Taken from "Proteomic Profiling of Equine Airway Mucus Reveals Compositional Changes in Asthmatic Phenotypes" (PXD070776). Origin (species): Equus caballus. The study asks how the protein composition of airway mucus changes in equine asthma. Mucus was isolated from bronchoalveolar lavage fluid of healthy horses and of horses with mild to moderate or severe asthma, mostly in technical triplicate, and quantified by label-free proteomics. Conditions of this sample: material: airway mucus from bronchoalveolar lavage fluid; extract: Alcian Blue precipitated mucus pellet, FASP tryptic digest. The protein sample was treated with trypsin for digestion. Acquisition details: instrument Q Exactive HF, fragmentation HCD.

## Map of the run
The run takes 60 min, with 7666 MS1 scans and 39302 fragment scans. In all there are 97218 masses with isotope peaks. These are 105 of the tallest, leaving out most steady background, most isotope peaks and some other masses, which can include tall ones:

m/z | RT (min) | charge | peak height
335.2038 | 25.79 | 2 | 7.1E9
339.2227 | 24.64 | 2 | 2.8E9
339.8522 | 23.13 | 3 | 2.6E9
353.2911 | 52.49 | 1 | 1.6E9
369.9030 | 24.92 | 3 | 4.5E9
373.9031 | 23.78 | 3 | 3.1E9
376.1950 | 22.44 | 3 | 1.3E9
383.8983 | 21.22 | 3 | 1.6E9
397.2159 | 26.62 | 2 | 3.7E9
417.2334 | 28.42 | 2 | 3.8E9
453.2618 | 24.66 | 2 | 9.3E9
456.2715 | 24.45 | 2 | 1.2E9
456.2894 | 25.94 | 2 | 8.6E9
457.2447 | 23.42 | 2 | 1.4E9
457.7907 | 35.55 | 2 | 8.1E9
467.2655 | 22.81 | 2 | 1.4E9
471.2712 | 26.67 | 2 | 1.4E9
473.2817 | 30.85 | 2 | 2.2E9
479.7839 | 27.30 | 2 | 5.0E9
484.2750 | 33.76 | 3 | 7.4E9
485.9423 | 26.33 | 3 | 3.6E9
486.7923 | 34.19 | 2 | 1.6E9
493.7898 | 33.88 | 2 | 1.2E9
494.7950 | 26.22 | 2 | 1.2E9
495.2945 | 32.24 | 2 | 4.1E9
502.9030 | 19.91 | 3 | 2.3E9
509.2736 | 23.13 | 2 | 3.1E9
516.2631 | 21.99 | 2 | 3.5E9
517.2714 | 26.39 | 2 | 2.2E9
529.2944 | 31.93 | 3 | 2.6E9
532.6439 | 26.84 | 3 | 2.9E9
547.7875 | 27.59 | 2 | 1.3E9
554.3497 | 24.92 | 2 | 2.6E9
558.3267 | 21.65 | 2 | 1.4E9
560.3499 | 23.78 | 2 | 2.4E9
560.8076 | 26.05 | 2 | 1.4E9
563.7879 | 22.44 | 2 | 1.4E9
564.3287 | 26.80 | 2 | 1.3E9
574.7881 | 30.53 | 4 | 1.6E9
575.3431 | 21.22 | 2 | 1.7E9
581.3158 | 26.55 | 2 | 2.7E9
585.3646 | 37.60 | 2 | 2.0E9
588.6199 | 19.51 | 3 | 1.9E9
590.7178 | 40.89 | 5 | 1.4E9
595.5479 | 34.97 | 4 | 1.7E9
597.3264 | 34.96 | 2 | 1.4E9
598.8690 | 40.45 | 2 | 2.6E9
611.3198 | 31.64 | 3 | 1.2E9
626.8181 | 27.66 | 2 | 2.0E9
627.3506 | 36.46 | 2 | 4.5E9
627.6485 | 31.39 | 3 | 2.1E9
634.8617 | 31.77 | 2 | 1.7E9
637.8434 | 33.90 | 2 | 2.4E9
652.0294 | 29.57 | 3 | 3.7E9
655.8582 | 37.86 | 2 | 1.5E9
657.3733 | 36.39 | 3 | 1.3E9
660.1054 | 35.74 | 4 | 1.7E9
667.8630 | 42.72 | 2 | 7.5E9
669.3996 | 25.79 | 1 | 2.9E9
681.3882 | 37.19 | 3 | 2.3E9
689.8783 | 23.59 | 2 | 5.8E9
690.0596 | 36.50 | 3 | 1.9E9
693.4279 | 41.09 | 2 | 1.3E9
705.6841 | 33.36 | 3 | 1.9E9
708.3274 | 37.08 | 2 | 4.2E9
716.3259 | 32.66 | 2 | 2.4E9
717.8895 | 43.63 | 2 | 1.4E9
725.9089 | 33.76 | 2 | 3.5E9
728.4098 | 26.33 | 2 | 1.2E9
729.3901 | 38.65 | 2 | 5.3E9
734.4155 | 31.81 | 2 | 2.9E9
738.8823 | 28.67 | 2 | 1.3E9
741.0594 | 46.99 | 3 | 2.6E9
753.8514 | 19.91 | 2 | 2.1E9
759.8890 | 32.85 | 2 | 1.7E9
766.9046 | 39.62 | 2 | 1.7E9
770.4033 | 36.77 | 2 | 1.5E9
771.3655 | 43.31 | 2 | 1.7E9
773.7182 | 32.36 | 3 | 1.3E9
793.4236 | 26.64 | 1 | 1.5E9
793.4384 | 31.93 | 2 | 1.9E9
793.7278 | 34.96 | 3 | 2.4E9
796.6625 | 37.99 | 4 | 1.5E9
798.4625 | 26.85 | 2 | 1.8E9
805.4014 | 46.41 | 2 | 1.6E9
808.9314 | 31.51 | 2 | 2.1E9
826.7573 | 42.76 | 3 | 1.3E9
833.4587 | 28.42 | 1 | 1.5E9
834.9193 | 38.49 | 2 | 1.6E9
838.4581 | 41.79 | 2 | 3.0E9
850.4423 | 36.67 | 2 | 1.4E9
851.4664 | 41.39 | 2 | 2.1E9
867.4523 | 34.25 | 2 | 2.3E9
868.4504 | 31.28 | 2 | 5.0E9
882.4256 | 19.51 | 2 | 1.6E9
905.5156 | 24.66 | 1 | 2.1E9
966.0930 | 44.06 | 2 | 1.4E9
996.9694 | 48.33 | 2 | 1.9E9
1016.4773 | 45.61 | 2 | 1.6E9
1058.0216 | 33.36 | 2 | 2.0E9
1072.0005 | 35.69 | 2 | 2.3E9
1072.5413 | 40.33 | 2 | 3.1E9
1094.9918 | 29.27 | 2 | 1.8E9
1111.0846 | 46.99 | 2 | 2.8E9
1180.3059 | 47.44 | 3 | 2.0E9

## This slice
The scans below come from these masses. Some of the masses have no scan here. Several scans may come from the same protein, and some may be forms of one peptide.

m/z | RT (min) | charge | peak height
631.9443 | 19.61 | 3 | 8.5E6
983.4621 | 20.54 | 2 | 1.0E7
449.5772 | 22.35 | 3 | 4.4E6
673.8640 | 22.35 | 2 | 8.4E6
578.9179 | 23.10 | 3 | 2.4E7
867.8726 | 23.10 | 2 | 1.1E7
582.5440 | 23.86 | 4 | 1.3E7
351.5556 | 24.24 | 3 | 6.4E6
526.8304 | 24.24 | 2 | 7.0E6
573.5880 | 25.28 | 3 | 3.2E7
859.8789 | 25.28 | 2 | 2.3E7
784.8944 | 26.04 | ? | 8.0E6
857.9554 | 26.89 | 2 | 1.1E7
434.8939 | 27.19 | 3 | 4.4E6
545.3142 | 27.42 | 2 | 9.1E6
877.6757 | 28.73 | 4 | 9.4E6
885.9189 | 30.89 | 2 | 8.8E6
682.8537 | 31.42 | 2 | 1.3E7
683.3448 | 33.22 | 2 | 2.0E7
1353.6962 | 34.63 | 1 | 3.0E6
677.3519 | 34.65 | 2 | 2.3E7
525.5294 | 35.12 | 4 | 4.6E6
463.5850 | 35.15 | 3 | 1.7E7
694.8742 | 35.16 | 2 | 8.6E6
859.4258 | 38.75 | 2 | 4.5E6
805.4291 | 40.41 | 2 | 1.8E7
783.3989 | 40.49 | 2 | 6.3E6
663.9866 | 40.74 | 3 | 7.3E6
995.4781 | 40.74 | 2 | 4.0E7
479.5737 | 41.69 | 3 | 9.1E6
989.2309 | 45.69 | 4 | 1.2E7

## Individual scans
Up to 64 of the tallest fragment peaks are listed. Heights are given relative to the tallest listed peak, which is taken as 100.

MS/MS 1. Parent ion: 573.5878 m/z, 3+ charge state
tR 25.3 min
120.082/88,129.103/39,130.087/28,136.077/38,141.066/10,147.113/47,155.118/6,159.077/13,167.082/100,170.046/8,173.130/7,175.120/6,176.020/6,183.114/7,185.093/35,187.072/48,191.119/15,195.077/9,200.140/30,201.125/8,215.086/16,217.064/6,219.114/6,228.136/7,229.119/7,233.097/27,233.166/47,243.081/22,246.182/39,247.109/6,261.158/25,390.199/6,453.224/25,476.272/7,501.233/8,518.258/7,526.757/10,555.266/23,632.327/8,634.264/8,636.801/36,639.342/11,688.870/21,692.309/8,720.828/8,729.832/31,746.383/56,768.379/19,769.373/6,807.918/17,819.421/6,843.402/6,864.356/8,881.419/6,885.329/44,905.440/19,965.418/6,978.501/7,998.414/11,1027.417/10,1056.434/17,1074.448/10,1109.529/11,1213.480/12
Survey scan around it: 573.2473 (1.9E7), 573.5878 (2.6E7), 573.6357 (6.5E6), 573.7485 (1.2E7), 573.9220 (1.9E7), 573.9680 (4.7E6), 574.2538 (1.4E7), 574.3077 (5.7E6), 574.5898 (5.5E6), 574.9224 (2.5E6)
Fragment ions:
  120.082 immonium F
  129.103 y1-H2O
  130.087 y1-NH3
  136.077 immonium Y
  147.113 y1
  159.077 int GE-CO
  187.072 int GE
  201.125 int EV-CO
  229.119 int EV
  233.097 a2
  243.081 b2-H2O
  246.182 y2
  453.224 y7++
  476.272 y4
  526.757 y8++
  555.266 y9++
  636.801 y10++
  639.342 y5
  720.828 y12-H2O++
  729.832 y12++
  768.379 y6
  905.440 y7
  1109.529 y9
Ranked matches:
#1 EMGEYGFHEYTEVK: near certain
Source protein: Aldehyde dehydrogenase 1A1 (ALDH1A1, P15437)

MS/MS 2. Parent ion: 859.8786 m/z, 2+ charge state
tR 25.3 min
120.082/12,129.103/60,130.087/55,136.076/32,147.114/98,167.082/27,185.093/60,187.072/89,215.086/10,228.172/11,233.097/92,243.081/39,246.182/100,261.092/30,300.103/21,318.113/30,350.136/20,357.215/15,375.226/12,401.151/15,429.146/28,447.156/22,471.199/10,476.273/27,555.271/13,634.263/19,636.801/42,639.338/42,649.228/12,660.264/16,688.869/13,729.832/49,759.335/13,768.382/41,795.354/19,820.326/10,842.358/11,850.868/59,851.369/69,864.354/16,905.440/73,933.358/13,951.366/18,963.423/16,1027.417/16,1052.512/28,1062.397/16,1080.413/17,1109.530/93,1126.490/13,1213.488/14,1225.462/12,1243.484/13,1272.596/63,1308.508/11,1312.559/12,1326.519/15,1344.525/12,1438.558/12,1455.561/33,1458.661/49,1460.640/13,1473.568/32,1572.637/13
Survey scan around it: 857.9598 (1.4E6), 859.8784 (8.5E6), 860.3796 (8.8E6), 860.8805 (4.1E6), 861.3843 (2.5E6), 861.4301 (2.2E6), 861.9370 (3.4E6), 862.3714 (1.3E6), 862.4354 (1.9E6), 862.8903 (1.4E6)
Same neutral mass as scan 1, at another charge and at about the same time. Shared peaks include scan 1's y4, y5, y6, y7, y9, y9++, y10++ and y12++.
Fragment ions:
  120.082 immonium F
  129.103 y1-H2O
  130.087 y1-NH3
  136.076 immonium Y
  147.114 y1
  187.072 int GE
  228.172 y2-H2O
  233.097 a2
  243.081 b2-H2O
  246.182 y2
  261.092 b2
  300.103 b3-H2O
  318.113 b3
  350.136 int GEY
  357.215 y3-H2O
  375.226 y3
  429.146 b4-H2O
  447.156 b4
  471.199 int GFHE
  476.273 y4
  555.271 y9++
  636.801 y10++
  639.338 y5
  649.228 b6-H2O
  729.832 y12++
  768.382 y6
  795.354 y13++
  850.868 precursor-H2O++
  851.369 precursor-NH3++
  905.440 y7
  933.358 b8-H2O
  951.366 b8
  1052.512 y8
  1062.397 b9-H2O
  1080.413 b9
  1109.530 y9
  1225.462 b10-H2O
  1243.484 b10
  1272.596 y10
  1326.519 b11-H2O
  1344.525 b11
  1455.561 b12-H2O
  1458.661 y12
  1473.568 b12
  1572.637 b13
Ranked matches:
#1 EMGEYGFHEYTEVK: near certain
Source protein: Aldehyde dehydrogenase 1A1 (ALDH1A1, P15437)

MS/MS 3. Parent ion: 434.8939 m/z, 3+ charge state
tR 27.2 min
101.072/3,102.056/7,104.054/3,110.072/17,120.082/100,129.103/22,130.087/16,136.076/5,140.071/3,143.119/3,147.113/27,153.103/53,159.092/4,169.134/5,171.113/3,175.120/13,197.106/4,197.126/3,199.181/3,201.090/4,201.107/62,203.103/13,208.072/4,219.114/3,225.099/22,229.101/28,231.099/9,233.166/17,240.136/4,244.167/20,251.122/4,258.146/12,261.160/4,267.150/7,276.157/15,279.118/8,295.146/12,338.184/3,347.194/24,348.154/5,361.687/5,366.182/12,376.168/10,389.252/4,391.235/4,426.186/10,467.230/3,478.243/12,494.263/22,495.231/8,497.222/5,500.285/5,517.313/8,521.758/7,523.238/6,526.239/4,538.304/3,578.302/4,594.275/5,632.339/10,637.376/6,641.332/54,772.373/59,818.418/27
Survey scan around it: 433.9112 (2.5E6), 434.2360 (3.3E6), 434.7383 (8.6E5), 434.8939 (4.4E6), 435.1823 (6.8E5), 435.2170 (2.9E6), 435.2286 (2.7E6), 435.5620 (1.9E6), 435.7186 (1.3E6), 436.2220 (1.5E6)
Fragment ions:
  101.072 immonium Q
  110.072 immonium H
  120.082 immonium F
  159.092 immonium W
  175.120 y1
  233.166 a2
  261.160 b2
  338.184 int LSH
  389.252 y3
  478.243 y7++
  500.285 y4-NH3
  517.313 y4
  521.758 y8++
  578.302 y9++
  632.339 y5
  818.418 y6
Ranked matches:
#1 FLSHWDQLTR: near certain
Source protein: Enoyl-CoA hydratase, mitochondrial (ECHS1, A0A9L0TSX4)

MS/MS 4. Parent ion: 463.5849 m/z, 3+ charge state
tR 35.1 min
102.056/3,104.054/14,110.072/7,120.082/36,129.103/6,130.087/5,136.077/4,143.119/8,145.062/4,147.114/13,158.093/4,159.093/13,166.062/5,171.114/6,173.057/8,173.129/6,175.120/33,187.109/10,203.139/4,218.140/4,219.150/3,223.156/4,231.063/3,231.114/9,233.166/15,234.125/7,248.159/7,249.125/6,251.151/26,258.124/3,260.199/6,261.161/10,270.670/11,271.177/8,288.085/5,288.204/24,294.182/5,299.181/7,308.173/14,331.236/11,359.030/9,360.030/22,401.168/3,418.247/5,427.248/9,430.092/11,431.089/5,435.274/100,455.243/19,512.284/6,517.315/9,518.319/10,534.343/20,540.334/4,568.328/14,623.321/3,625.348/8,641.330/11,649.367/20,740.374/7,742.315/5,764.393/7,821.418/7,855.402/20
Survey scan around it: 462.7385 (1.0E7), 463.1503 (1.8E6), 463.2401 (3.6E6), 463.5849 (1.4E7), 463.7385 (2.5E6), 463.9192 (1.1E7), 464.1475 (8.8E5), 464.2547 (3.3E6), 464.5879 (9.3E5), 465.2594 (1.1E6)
Fragment ions:
  110.072 immonium H
  120.082 immonium F
  143.119 int LG-CO
  145.062 int GD-CO
  158.093 y1-NH3
  171.114 int LG
  173.057 int GD
  175.120 y1
  218.140 y3++
  223.156 a2
  231.063 int DD
  233.166 int FL-CO
  251.151 b2
  261.161 int FL
  271.177 y2-NH3
  288.085 int GDD
  288.204 y2
  308.173 b3
  401.168 int LGDD
  418.247 y3-NH3
  427.248 a4
  435.274 y3
  455.243 b4
  517.315 y4-NH3
  534.343 y4
  540.334 a5
  568.328 b5
  625.348 b6
  649.367 y5
  740.374 b7
  764.393 y6
  821.418 y7
  855.402 b8
Ranked matches:
#1 LHGFLGDDVFLR: near certain
Source protein: Alpha-1,4 glucan phosphorylase (PYGL, A0A9L0TSV9)

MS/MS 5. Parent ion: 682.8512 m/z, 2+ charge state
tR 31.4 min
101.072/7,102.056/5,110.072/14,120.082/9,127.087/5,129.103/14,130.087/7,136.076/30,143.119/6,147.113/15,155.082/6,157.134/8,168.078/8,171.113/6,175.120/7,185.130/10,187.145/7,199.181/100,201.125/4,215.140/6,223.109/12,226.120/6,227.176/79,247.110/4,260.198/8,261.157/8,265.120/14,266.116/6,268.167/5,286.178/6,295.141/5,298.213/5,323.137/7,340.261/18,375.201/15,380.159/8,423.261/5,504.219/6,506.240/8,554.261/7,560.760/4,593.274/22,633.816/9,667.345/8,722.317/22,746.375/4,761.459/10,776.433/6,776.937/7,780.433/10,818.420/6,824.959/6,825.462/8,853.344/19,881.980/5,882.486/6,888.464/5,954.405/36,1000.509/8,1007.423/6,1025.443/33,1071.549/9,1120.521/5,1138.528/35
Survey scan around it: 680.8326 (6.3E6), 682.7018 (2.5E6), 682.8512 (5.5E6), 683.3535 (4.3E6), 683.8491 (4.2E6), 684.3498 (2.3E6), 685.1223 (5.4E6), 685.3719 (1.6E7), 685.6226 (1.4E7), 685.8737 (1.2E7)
Fragment ions:
  102.056 immonium E
  129.103 y1-H2O
  130.087 y1-NH3
  147.113 y1
  157.134 int LA-CO
  185.130 int LA
  199.181 a2
  227.176 b2
  261.157 y3
  268.167 int LAT-H2O
  286.178 int LAT
  298.213 int ILA
  340.261 b3
  375.201 y4
  504.219 y10-H2O++
  506.240 y5
  560.760 y11-H2O++
  593.274 y6
  722.317 y7
  954.405 y9
  1025.443 y10
  1120.521 y11-H2O
  1138.528 y11
Ranked matches:
#1 LILATMESMNGGK: near certain
Source protein: Aldehyde dehydrogenase 1A1 (ALDH1A1, P15437)

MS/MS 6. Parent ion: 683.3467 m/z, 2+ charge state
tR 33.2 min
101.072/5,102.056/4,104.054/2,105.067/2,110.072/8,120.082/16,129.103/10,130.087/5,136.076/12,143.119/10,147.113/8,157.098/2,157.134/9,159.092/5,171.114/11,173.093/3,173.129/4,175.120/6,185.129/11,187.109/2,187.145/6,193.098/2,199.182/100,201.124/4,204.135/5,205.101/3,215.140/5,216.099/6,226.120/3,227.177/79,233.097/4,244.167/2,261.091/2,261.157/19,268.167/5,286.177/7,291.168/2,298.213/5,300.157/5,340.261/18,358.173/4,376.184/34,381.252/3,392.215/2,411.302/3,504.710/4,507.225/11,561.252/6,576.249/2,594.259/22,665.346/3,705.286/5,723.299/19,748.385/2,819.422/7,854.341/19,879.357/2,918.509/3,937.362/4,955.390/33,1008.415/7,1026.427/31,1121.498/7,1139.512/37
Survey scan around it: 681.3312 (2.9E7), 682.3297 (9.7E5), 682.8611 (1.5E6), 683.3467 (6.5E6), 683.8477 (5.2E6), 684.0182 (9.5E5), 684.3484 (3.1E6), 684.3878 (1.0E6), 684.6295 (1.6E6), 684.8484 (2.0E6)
Compared with scan 5, the neutral mass is about 0.99 Da heavier. The peaks in common include that scan's b2, b3, y1 and y3. Shifted by that mass: that scan's y4 to 376.184, y5 to 507.225, y6 to 594.259, y7 to 723.299, y9 to 955.390.
Fragment ions:
  102.056 immonium E
  104.054 immonium M
  129.103 y1-H2O
  130.087 y1-NH3
  147.113 y1
  157.134 int LA-CO
  173.093 int AT
  185.129 int LA
  187.109 y2-NH3
  199.182 a2
  204.135 y2
  205.101 int TM-CO
  227.177 b2
  233.097 int TM
  261.091 int ME
  261.157 y3
  268.167 int LAT-H2O
  286.177 int LAT
  298.213 int ILA
  340.261 b3
  358.173 y4-H2O
  376.184 y4
  411.302 b4
  504.710 y10-H2O++
  507.225 y5
  561.252 y11-H2O++
  576.249 y6-H2O
  594.259 y6
  705.286 y7-H2O
  723.299 y7
  854.341 y8
  955.390 y9
  1008.415 y10-H2O
  1026.427 y10
  1121.498 y11-H2O
  1139.512 y11
Ranked matches:
#1 LILATMESMN(+0.98)GGK: near certain
Source protein: Aldehyde dehydrogenase 1A1 (ALDH1A1, P15437)

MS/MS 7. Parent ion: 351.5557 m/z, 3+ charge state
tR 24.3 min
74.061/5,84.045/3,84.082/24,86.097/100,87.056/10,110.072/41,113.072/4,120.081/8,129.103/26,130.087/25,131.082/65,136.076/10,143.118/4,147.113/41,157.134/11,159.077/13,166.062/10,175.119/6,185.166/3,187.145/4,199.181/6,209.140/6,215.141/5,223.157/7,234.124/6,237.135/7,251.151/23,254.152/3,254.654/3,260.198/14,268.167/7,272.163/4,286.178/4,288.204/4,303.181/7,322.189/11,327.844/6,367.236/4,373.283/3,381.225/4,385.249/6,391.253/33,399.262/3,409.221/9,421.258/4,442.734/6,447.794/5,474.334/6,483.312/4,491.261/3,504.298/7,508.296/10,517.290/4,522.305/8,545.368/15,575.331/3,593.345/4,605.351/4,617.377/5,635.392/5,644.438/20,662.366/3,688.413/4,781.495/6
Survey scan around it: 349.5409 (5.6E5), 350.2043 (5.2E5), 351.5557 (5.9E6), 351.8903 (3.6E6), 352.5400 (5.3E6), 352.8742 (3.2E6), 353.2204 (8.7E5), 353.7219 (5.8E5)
Fragment ions:
  74.061 y1++
  84.082 immonium K-NH3
  86.097 immonium L/I
  110.072 immonium H
  129.103 y1-H2O
  130.087 y1-NH3
  131.082 a2
  147.113 y1
  159.077 b2
  187.145 y3++
  209.140 int HV-CO
  215.141 int TL
  223.157 int LH-CO
  237.135 int HV
  251.151 int LH
  254.152 b3-H2O
  260.198 y2
  268.167 int ATL-H2O
  272.163 b3
  286.178 int ATL
  322.189 int ALH
  373.283 y3
  381.225 a4
  385.249 int VATL
  391.253 y7++
  399.262 int ATLI
  409.221 b4
  421.258 int ALHV
  447.794 y8++
  474.334 y4
  483.312 y9++
  508.296 b5
  545.368 y5
  644.438 y6
  662.366 b7-H2O
  781.495 y7
Ranked matches:
#1 SALHVATLIK: near certain
Source protein: Aldehyde dehydrogenase 1A1 (ALDH1A1, P15437)

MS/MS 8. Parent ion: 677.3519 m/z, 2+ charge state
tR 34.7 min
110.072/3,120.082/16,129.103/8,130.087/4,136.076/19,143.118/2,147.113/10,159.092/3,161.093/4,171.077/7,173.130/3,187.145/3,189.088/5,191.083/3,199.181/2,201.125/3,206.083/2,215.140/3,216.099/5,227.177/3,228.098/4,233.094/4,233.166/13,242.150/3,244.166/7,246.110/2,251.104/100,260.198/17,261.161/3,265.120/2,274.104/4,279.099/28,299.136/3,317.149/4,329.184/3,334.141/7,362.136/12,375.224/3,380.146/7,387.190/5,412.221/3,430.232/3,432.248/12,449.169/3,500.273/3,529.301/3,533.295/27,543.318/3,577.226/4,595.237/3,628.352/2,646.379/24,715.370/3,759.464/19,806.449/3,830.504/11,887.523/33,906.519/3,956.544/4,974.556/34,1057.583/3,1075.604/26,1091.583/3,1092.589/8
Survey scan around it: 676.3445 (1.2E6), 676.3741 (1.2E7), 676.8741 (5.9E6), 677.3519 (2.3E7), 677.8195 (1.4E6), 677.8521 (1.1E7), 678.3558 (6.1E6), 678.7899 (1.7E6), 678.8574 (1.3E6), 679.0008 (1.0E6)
Fragment ions:
  129.103 y1-H2O
  130.087 y1-NH3
  136.076 immonium Y
  147.113 y1
  161.093 int TS-CO
  171.077 int TS-H2O
  187.145 int LT-CO
  189.088 int TS
  199.181 int LL-CO
  215.140 int LT
  216.099 int SGA
  227.177 int LL
  228.098 int TSG-H2O
  242.150 int GAL
  246.110 int TSG
  251.104 a2
  260.198 y2
  265.120 int YT
  274.104 int TGD
  279.099 b2
  317.149 int TSGA
  329.184 int SGAL
  362.136 b3-H2O
  375.224 y3
  380.146 b3
  387.190 int LTGD
  432.248 y4
  449.169 b4-H2O
  529.301 y11-H2O++
  533.295 y5
  577.226 b6-H2O
  595.237 b6
  646.379 y6
  759.464 y7
  830.504 y8
  887.523 y9
  956.544 y10-H2O
  974.556 y10
  1075.604 y11
Ranked matches:
#1 DYTSGALLTGDLK: near certain
Source protein: Tryptophan--tRNA ligase, cytoplasmic (WARS1, A0A9L0R368)

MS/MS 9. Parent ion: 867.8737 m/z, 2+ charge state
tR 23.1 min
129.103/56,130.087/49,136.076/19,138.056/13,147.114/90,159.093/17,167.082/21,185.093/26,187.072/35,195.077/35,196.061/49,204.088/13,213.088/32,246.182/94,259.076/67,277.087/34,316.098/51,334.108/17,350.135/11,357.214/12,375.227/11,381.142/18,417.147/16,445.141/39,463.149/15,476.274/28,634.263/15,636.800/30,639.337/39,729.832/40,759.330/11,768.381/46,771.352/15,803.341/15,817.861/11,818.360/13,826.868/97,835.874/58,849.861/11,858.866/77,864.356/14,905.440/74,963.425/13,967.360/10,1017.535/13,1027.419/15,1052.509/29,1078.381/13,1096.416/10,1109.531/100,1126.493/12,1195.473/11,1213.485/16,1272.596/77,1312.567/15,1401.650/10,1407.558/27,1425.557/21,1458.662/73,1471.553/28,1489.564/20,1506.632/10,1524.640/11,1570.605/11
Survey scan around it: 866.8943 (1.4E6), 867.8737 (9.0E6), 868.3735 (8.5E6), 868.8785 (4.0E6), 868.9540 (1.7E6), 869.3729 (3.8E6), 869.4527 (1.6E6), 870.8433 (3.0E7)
Relative to scan 2, this peptide measures about 15.99 Da heavier. Recurring here: scan 2's y6, y7, y8, y9, y10, y10++, y12 and y12++. Shifted by that mass: scan 2's b2 to 277.087, b3 to 334.108, b4 to 463.149, b8 to 967.360, b9 to 1096.416.
Fragment ions:
  129.103 y1-H2O
  130.087 y1-NH3
  136.076 immonium Y
  147.114 y1
  187.072 int GE
  213.088 b2-CH4SO
  246.182 y2
  259.076 b2-H2O
  277.087 b2
  316.098 b3-H2O
  334.108 b3
  350.135 int GEY
  357.214 y3-H2O
  375.227 y3
  445.141 b4-H2O
  463.149 b4
  476.274 y4
  636.800 y10++
  639.337 y5
  729.832 y12++
  768.381 y6
  835.874 precursor-CH4SO++
  858.866 precursor-H2O++
  905.440 y7
  967.360 b8
  1052.509 y8
  1096.416 b9
  1109.531 y9
  1195.473 b10-CH4SO
  1272.596 y10
  1401.650 y11
  1425.557 b12-CH4SO
  1458.662 y12
  1471.553 b12-H2O
  1489.564 b12
  1524.640 b13-CH4SO
Ranked matches:
#1 EM(+15.99)GEYGFHEYTEVK: near certain
Source protein: Aldehyde dehydrogenase 1A1 (ALDH1A1, P15437)

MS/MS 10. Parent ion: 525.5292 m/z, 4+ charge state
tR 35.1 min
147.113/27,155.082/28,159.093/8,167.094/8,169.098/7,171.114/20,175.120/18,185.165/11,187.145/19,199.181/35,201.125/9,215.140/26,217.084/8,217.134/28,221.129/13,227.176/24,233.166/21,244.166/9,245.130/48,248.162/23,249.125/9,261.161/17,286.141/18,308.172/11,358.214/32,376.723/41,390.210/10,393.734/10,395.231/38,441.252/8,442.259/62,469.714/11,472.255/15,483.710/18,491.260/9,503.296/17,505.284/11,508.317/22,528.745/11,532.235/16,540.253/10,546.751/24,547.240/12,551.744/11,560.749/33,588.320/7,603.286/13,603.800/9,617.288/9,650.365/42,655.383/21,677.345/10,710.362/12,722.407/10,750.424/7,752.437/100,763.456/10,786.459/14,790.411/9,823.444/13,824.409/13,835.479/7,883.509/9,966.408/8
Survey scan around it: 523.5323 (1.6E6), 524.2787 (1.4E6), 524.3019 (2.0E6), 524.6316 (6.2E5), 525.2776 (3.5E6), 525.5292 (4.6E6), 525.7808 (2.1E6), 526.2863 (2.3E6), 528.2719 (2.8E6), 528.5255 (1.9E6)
Fragment ions:
  147.113 y1
  155.082 b2
  248.162 y2
  308.172 int HLG
  358.214 int IPF
  376.723 y6++
  395.231 y3
  505.284 int PFIF
  508.317 y4
  551.744 b11-H2O++
  560.749 b11++
  617.288 b12++
  655.383 y5
  752.437 y6
Ranked matches:
#1 GPSSEAM(+15.99)HLGHLIPFIFTK with an M+1 precursor: near certain
Source protein: Tryptophan--tRNA ligase, cytoplasmic (WARS1, A0A9L0R368)

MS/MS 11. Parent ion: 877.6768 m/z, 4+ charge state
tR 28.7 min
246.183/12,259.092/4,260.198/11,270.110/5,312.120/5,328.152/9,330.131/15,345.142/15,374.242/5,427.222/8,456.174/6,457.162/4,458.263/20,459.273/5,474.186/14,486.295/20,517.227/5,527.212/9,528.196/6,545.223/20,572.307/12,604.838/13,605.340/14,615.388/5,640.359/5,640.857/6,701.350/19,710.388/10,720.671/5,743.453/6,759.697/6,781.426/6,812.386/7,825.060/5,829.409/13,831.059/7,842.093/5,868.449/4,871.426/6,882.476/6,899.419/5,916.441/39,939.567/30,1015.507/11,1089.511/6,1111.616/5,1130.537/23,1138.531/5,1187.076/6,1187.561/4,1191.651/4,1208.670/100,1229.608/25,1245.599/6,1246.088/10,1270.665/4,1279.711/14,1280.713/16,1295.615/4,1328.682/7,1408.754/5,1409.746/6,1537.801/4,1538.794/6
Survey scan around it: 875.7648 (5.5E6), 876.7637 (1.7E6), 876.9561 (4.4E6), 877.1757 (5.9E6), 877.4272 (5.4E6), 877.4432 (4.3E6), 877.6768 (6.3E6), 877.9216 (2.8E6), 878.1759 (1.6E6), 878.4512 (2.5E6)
Fragment ions: no ion series assigned
Ranked matches: unidentified

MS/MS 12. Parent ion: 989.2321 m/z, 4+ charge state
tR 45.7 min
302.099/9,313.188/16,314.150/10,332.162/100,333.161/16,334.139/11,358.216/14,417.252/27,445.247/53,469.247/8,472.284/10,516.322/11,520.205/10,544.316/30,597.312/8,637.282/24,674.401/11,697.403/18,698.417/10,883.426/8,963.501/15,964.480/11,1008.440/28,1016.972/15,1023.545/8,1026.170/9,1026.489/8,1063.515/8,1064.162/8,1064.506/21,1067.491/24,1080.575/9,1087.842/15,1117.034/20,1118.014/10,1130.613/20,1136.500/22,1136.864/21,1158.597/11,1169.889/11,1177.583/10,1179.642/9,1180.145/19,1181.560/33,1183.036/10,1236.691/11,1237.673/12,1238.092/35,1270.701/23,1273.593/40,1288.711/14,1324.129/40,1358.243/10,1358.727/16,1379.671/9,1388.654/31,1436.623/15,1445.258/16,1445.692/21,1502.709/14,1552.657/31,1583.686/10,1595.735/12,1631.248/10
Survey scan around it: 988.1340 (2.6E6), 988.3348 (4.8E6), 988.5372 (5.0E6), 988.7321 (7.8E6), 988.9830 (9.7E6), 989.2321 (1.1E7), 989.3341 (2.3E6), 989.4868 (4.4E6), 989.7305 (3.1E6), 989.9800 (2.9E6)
Fragment ions:
  302.099 int DAD
  313.188 int QAL
  314.150 b3-H2O
  332.162 b3
  334.139 int FAD
  358.216 int PFI
  417.252 a4
  445.247 b4
  516.322 a5
  544.316 b5
  637.282 y11++
  1008.440 y9
  1016.972 y17++
  1063.515 b10
  1064.162 y28+++
  1064.506 y28+++ 13C
  1067.491 y18++
  1087.842 y29+++
  1117.034 y19++
  1136.500 y10
  1136.864 y30+++
  1158.597 b11-H2O
  1169.889 y31+++
  1181.560 y20++
  1238.092 y21++
  1273.593 y22++
  1324.129 y23++
  1388.654 y24++
  1436.623 y12
  1502.709 y26++
  1583.686 y13
  1595.735 y28++
  1631.248 y29++
Ranked matches:
#1 SPFIVFADADLETALEVTHQALFYHQGQC(+57.02)C(+57.02)VAASR with an M+2 precursor: near certain
Source protein: Aldehyde dehydrogenase 1A1 (ALDH1A1, P15437)

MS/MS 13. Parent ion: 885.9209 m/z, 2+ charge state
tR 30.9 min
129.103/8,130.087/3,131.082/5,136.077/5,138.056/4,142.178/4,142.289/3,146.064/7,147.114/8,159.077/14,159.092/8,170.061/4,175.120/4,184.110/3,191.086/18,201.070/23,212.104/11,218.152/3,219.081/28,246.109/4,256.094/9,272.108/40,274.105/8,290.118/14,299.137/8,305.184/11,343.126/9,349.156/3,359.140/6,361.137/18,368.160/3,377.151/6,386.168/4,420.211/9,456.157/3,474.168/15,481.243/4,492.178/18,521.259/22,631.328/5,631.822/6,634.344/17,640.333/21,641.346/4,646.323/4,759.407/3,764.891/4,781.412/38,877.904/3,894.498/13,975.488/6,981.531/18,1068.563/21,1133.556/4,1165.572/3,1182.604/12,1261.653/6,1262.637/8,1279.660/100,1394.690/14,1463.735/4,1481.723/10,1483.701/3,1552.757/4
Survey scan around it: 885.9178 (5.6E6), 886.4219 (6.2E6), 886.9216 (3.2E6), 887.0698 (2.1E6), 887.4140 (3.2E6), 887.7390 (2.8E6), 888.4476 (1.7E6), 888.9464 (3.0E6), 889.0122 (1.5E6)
Fragment ions:
  129.103 y1-H2O
  130.087 y1-NH3
  131.082 int SA-CO
  147.114 y1
  159.077 int SA
  184.110 int PN-CO
  191.086 a2
  201.070 b2-H2O
  212.104 int PN
  218.152 y2
  219.081 b2
  246.109 int SAS
  256.094 int ASD-H2O
  272.108 b3-H2O
  274.105 int ASD
  290.118 b3
  299.137 int PNS
  305.184 y3
  349.156 a4
  359.140 b4-H2O
  361.137 int SASD
  377.151 b4
  386.168 int PNSS
  420.211 y4
  474.168 b5-H2O
  492.178 b5
  521.259 y5
  631.328 y12-H2O++
  631.822 y12-NH3++
  634.344 y6
  640.333 y12++
  646.323 int PNSSIF
  781.412 y7
  894.498 y8
  981.531 y9
  1068.563 y10
  1165.572 y11-NH3
  1182.604 y11
  1261.653 y12-H2O
  1262.637 y12-NH3
  1279.660 y12
  1394.690 y13
  1481.723 y14
  1552.757 y15
Ranked matches:
#1 MSASDPNSSIFLTDSAK: near certain
Source protein: Tryptophan--tRNA ligase, cytoplasmic (WARS1, A0A9L0R368)

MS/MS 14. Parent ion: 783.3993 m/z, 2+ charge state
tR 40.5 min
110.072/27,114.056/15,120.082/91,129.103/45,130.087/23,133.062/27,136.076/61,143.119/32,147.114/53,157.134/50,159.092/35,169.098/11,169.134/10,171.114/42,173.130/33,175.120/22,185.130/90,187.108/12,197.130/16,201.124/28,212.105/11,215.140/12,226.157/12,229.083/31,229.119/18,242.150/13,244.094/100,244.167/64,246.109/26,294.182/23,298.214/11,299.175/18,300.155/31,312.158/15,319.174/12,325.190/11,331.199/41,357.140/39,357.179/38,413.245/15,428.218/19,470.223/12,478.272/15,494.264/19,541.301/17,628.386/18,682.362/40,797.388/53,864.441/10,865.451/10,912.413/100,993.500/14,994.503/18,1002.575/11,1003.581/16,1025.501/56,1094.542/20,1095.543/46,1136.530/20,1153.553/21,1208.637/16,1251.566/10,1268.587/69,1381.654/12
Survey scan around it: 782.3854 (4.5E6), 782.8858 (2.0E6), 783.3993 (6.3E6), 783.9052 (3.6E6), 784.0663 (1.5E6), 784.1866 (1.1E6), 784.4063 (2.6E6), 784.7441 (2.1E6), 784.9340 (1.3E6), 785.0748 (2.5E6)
Fragment ions:
  120.082 immonium F
  129.103 y1-H2O
  130.087 y1-NH3
  147.114 y1
  157.134 a2
  185.130 b2
  201.124 int ID-CO
  226.157 y2-H2O
  229.119 int ID
  242.150 int QI
  244.094 int DQ
  244.167 y2
  298.214 b3
  300.155 int AID
  331.199 y3
  357.179 int IDQ
  413.245 b4
  428.218 int AIDQ
  478.272 y4
  541.301 b5
  682.362 y6
  797.388 y7
  912.413 y8
  1025.501 y9
  1136.530 y10-NH3
  1153.553 y10
  1251.566 y11-NH3
  1268.587 y11
Ranked matches:
#1 LAIDQIDN(+0.98)GFFSPK: near certain
Source protein: Alpha-1,4 glucan phosphorylase (PYGL, A0A9L0TSV9)

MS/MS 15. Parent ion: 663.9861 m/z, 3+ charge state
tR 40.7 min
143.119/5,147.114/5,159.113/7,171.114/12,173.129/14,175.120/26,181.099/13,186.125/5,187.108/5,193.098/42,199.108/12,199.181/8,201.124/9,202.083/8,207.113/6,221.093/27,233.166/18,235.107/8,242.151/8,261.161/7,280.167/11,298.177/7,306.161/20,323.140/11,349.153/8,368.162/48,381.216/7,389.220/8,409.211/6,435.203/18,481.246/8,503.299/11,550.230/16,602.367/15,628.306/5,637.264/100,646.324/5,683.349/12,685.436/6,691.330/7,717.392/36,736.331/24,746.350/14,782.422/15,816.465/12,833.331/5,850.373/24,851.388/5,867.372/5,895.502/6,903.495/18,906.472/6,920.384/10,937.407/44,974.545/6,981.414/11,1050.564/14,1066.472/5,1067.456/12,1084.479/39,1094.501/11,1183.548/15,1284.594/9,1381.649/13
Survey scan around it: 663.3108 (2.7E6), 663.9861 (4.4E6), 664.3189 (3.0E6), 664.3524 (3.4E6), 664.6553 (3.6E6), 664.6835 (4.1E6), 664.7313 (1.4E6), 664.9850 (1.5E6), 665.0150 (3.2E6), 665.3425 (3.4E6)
Fragment ions:
  159.113 int VS-CO
  171.114 int PT-CO
  173.129 int TV-CO
  175.120 y1
  181.099 int PT-H2O
  187.108 int VS
  193.098 a2
  199.108 int PT
  201.124 int TV
  202.083 int SN
  207.113 int FS-CO
  221.093 b2
  233.166 int FI-CO
  235.107 int FS
  242.151 int IQ
  261.161 int FI
  280.167 int PTV-H2O
  298.177 int PTV
  306.161 y2
  349.153 int FSN
  368.162 b3
  389.220 int FIQ
  435.203 y3
  481.246 b4
  550.230 y4
  637.264 y5
  646.324 int PTVFSN
  691.330 y12++
  736.331 y6
  746.350 y13-H2O++
  850.373 y7
  906.472 b8
  920.384 y8-NH3
  937.407 y8
  1066.472 y9-H2O
  1067.456 y9-NH3
  1084.479 y9
  1183.548 y10
  1284.594 y11
  1381.649 y12
Ranked matches:
#1 GYFIQPTVFSNVSDEMR: near certain
Source protein: Aldehyde dehydrogenase 1A1 (ALDH1A1, P15437)

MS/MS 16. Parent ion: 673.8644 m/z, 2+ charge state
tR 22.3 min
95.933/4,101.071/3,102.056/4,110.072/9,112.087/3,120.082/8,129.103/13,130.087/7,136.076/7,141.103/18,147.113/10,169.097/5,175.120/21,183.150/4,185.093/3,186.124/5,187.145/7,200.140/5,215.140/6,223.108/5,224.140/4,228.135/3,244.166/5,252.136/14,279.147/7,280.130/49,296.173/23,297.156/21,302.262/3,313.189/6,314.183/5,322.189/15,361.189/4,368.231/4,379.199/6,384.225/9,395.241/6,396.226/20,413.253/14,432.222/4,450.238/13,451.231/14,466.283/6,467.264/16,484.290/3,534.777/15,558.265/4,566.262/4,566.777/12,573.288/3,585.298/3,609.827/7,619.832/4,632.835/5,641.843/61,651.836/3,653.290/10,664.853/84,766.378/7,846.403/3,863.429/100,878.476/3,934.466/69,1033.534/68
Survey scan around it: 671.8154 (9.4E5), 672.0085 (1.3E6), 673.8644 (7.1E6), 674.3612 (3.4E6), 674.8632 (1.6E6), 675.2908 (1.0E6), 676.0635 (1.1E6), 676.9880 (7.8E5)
Fragment ions:
  101.071 a1
  102.056 immonium E
  112.087 immonium R-NH3
  120.082 immonium F
  141.103 int AP-CO
  169.097 int AP
  175.120 y1
  296.173 b2-H2O
  297.156 b2-NH3
  314.183 b2
  322.189 y2
  395.241 b3-H2O
  396.226 b3-NH3
  413.253 b3
  432.222 y7++
  451.231 y3
  466.283 b4-H2O
  467.264 b4-NH3
  484.290 b4
  566.262 y4
  609.827 y10++
  653.290 y5
  664.853 precursor-H2O++
  766.378 y6
  846.403 y7-NH3
  863.429 y7
  878.476 b8-H2O
  934.466 y8
  1033.534 y9
Ranked matches:
#1 QK(+57.02)VAPLSDEFR: very likely
Source protein: Apolipoprotein A-I (APOA1, A0A3Q2KK07)

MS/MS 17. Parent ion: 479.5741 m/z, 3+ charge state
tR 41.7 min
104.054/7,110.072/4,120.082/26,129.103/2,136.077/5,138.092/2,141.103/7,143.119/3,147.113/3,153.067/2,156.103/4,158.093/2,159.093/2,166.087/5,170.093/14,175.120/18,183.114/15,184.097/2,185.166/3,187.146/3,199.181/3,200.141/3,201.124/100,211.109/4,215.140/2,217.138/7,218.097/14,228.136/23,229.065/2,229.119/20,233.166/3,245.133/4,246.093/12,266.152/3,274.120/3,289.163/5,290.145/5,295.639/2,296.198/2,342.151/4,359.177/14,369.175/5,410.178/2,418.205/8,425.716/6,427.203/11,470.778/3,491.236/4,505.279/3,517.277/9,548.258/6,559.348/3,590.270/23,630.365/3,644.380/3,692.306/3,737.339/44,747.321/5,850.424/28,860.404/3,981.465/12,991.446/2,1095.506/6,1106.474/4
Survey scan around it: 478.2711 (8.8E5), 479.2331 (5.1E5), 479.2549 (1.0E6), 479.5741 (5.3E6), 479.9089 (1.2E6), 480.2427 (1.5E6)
Fragment ions:
  104.054 immonium M
  110.072 immonium H
  120.082 immonium F
  136.077 immonium Y
  158.093 y1-NH3
  175.120 y1
  200.141 int IN-CO
  201.124 a2
  211.109 b2-H2O
  217.138 int ML-CO
  218.097 int NM-CO
  228.136 int IN
  229.119 b2
  245.133 int ML
  246.093 int NM
  290.145 y2
  295.639 y4++
  359.177 int INM
  369.175 y5++
  410.178 y3-NH3
  425.716 y6++
  427.203 y3
  491.236 y7++
  548.258 y8++
  590.270 y4
  737.339 y5
  850.424 y6
  981.465 y7
  1095.506 y8
Ranked matches:
#1 DLINMLFYHDR: near certain
Source protein: Alpha-1,4 glucan phosphorylase (PYGL, A0A9L0TSV9)

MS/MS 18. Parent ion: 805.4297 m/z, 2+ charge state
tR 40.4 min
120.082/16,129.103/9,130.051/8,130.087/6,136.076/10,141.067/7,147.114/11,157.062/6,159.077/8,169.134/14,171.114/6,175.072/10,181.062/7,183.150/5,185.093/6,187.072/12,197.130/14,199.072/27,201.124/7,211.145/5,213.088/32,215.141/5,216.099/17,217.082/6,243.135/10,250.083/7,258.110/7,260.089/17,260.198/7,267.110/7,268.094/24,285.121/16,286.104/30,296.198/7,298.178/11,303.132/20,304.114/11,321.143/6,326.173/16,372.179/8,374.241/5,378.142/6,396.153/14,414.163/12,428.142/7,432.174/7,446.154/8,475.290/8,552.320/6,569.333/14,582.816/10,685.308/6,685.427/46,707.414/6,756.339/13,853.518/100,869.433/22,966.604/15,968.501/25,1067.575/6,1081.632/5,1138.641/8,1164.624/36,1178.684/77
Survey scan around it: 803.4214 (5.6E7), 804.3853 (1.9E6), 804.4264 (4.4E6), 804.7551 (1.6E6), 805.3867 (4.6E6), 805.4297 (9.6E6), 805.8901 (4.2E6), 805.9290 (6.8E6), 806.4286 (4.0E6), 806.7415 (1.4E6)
Fragment ions:
  129.103 y1-H2O
  130.051 b1
  130.087 y1-NH3
  147.114 y1
  157.062 int SS-H2O
  175.072 int SS
  183.150 int IP-CO
  185.093 int PD-CO
  197.130 int LT-H2O
  199.072 b2-H2O
  211.145 int IP
  213.088 int PD
  215.141 int LT
  216.099 int SQ
  217.082 b2
  260.198 y2
  285.121 int SSQ-H2O
  286.104 b3-H2O
  303.132 int SSQ
  304.114 b3
  326.173 int PDI
  374.241 y3
  414.163 b4-H2O
  432.174 b4
  475.290 y4
  685.427 y6
  853.518 y8
  966.604 y9
  1081.632 y10
  1178.684 y11
Ranked matches:
#1 (+42.01)-SSSQPDIPAPLTNLK: near certain
Source protein: a variant or close relative of Aldehyde dehydrogenase 1A1 (ALDH1A1, P15437)

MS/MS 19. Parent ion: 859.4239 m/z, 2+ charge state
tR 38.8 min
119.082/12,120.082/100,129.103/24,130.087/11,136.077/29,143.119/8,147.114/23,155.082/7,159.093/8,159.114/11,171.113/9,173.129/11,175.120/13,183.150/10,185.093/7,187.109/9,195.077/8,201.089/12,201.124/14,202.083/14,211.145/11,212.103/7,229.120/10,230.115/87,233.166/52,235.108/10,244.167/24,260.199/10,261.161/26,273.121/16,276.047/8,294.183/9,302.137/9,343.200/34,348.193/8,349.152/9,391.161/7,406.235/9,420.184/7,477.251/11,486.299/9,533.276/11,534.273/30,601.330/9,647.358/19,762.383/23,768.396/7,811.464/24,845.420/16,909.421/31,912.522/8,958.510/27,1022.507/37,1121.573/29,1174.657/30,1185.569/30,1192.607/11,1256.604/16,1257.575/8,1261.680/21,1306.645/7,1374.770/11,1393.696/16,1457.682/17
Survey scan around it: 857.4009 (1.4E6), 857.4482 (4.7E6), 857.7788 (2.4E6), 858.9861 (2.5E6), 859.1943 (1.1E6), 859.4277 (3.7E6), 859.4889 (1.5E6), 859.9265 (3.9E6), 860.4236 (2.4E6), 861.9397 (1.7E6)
Fragment ions:
  120.082 immonium F
  129.103 y1-H2O
  130.087 y1-NH3
  136.077 immonium Y
  143.119 int LG-CO
  147.114 y1
  171.113 int LG
  201.124 int DL-CO
  202.083 int SN
  229.120 int DL
  233.166 a2
  235.108 int FS
  260.199 y2
  261.161 b2
  273.121 int SNA
  348.193 b3
  349.152 int FSN
  477.251 y4
  533.276 b5
  534.273 y5
  647.358 y6
  762.383 y7
  845.420 y8-CH4SO
  909.421 y8
  958.510 y9-CH4SO
  1022.507 y9
  1121.573 y10-CH4SO
  1185.569 y10
  1192.607 y11-CH4SO
  1256.604 y11
  1306.645 y12-CH4SO
  1457.682 y13
Ranked matches:
#1 LFSNAYLM(+15.99)DLGGC(+57.02)LK: near certain
Source protein: Aldehyde dehydrogenase 1A1 (ALDH1A1, P15437)

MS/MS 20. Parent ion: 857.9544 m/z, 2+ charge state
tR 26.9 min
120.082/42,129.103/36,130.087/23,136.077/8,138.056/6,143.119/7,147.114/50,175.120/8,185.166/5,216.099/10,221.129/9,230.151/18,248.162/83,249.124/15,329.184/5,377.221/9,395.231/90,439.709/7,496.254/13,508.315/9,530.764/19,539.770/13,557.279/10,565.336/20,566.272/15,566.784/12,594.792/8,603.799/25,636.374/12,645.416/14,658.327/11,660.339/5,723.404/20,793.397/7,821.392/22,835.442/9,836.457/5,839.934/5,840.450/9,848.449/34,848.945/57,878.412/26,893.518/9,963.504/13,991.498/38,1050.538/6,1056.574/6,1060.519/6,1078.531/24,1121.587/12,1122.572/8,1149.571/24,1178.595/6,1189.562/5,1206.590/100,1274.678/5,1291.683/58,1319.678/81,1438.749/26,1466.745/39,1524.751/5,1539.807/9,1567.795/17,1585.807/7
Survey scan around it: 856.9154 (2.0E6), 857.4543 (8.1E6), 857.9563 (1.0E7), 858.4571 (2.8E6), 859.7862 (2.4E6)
Fragment ions:
  120.082 immonium F
  129.103 y1-H2O
  130.087 y1-NH3
  136.077 immonium Y
  147.114 y1
  216.099 int NT
  221.129 int FT-CO
  230.151 y2-H2O
  248.162 y2
  249.124 int FT
  329.184 int GLSA
  377.221 y3-H2O
  395.231 y3
  439.709 b8++
  496.254 b9++
  508.315 y4
  530.764 b10-H2O++
  539.770 b10++
  557.279 b5
  565.336 y5
  594.792 b12-H2O++
  603.799 b12++
  636.374 y6
  658.327 b6
  660.339 b13++
  723.404 y7
  793.397 a7
  821.392 b7
  848.449 precursor-H2O++
  848.945 precursor-NH3++
  878.412 b8
  893.518 y9
  963.504 a9
  991.498 b9
  1050.538 a10
  1056.574 y10
  1060.519 b10-H2O
  1078.531 b10
  1149.571 b11
  1178.595 a12
  1189.562 b12-NH3
  1206.590 b12
  1291.683 a13
  1319.678 b13
  1438.749 a14
  1466.745 b14
  1567.795 b15
Ranked matches:
#1 RANNTTYGLSAGIFTK with an M+1 precursor: near certain
Source protein: a variant or close relative of Aldehyde dehydrogenase 1A1 (ALDH1A1, P15437)

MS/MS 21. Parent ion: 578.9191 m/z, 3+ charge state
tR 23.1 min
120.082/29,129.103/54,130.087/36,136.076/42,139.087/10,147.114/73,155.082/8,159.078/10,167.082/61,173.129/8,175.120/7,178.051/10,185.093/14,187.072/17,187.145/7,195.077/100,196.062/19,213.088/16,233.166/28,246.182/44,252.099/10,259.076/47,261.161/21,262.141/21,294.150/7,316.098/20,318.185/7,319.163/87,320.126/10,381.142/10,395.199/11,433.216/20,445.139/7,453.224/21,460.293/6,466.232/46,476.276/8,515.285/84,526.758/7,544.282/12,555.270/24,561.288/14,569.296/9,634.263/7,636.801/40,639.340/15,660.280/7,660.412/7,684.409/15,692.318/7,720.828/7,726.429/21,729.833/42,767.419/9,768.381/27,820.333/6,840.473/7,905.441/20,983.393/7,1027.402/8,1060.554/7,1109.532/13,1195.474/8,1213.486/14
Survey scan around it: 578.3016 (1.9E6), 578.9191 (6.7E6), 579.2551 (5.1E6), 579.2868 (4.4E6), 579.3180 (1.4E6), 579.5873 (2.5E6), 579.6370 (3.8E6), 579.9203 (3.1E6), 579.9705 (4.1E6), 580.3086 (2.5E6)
The same neutral mass as scan 9, at another charge and at about the same time. The peaks in common include scan 9's y2, y4, y5, y6, y7, y9, y10++ and y12++.
Fragment ions:
  120.082 immonium F
  129.103 y1-H2O
  130.087 y1-NH3
  136.076 immonium Y
  147.114 y1
  213.088 b2-CH4SO
  246.182 y2
  259.076 b2-H2O
  316.098 b3-H2O
  445.139 b4-H2O
  453.224 y7++
  476.276 y4
  526.758 y8++
  555.270 y9++
  636.801 y10++
  639.340 y5
  692.318 y11-H2O++
  720.828 y12-H2O++
  729.833 y12++
  768.381 y6
  905.441 y7
  1109.532 y9
  1195.474 b10-CH4SO
Ranked matches:
#1 EM(+15.99)GEYGFHEYTEVK: near certain
Source protein: Aldehyde dehydrogenase 1A1 (ALDH1A1, P15437)

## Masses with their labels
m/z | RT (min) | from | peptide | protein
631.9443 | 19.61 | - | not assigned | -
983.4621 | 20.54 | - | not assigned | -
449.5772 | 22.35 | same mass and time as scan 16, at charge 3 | QK(+57.02)VAPLSDEFR | APOA1
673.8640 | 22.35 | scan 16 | QK(+57.02)VAPLSDEFR | APOA1
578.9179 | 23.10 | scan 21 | EM(+15.99)GEYGFHEYTEVK | ALDH1A1
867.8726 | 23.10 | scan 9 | EM(+15.99)GEYGFHEYTEVK | ALDH1A1
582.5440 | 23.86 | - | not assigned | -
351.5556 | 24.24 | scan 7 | SALHVATLIK | ALDH1A1
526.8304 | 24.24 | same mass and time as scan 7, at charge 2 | SALHVATLIK | ALDH1A1
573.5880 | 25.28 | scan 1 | EMGEYGFHEYTEVK | ALDH1A1
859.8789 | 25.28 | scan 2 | EMGEYGFHEYTEVK | ALDH1A1
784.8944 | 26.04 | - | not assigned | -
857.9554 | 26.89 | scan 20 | RANNTTYGLSAGIFTK with an M+1 precursor | a variant or close relative of ALDH1A1
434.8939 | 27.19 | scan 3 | FLSHWDQLTR | ECHS1
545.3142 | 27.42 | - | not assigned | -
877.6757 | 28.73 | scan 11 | not assigned | -
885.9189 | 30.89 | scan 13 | MSASDPNSSIFLTDSAK | WARS1
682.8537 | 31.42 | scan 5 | LILATMESMNGGK | ALDH1A1
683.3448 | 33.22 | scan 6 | LILATMESMN(+0.98)GGK | ALDH1A1
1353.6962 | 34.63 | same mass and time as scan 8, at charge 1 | DYTSGALLTGDLK | WARS1
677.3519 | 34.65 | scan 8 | DYTSGALLTGDLK | WARS1
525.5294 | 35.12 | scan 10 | GPSSEAM(+15.99)HLGHLIPFIFTK with an M+1 precursor | WARS1
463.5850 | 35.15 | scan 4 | LHGFLGDDVFLR | PYGL
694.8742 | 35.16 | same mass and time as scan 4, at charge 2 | LHGFLGDDVFLR | PYGL
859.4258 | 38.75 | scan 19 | LFSNAYLM(+15.99)DLGGC(+57.02)LK | ALDH1A1
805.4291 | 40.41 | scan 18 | (+42.01)-SSSQPDIPAPLTNLK | a variant or close relative of ALDH1A1
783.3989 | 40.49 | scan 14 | LAIDQIDN(+0.98)GFFSPK | PYGL
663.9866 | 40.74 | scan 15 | GYFIQPTVFSNVSDEMR | ALDH1A1
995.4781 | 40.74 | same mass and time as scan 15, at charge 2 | GYFIQPTVFSNVSDEMR | ALDH1A1
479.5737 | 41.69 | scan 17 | DLINMLFYHDR | PYGL
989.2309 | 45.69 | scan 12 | SPFIVFADADLETALEVTHQALFYHQGQC(+57.02)C(+57.02)VAASR with an M+2 precursor | ALDH1A1

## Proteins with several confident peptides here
- Scans 1, 2, 5, 6, 7, 9, 12, 15, 18, 19, 20 and 21: 8 peptides of Aldehyde dehydrogenase 1A1 (ALDH1A1, P15437) or of its close relatives.
- Scans 4, 14 and 17: 3 peptides of Alpha-1,4 glucan phosphorylase (PYGL, A0A9L0TSV9). These scans cover residues 522-533, 741-754 and 761-771 of its 952 residues.
- Scans 8, 10 and 13: 3 peptides of Tryptophan--tRNA ligase, cytoplasmic (WARS1, A0A9L0R368). These scans cover residues 158-176, 345-361 and 414-426 of its 466 residues.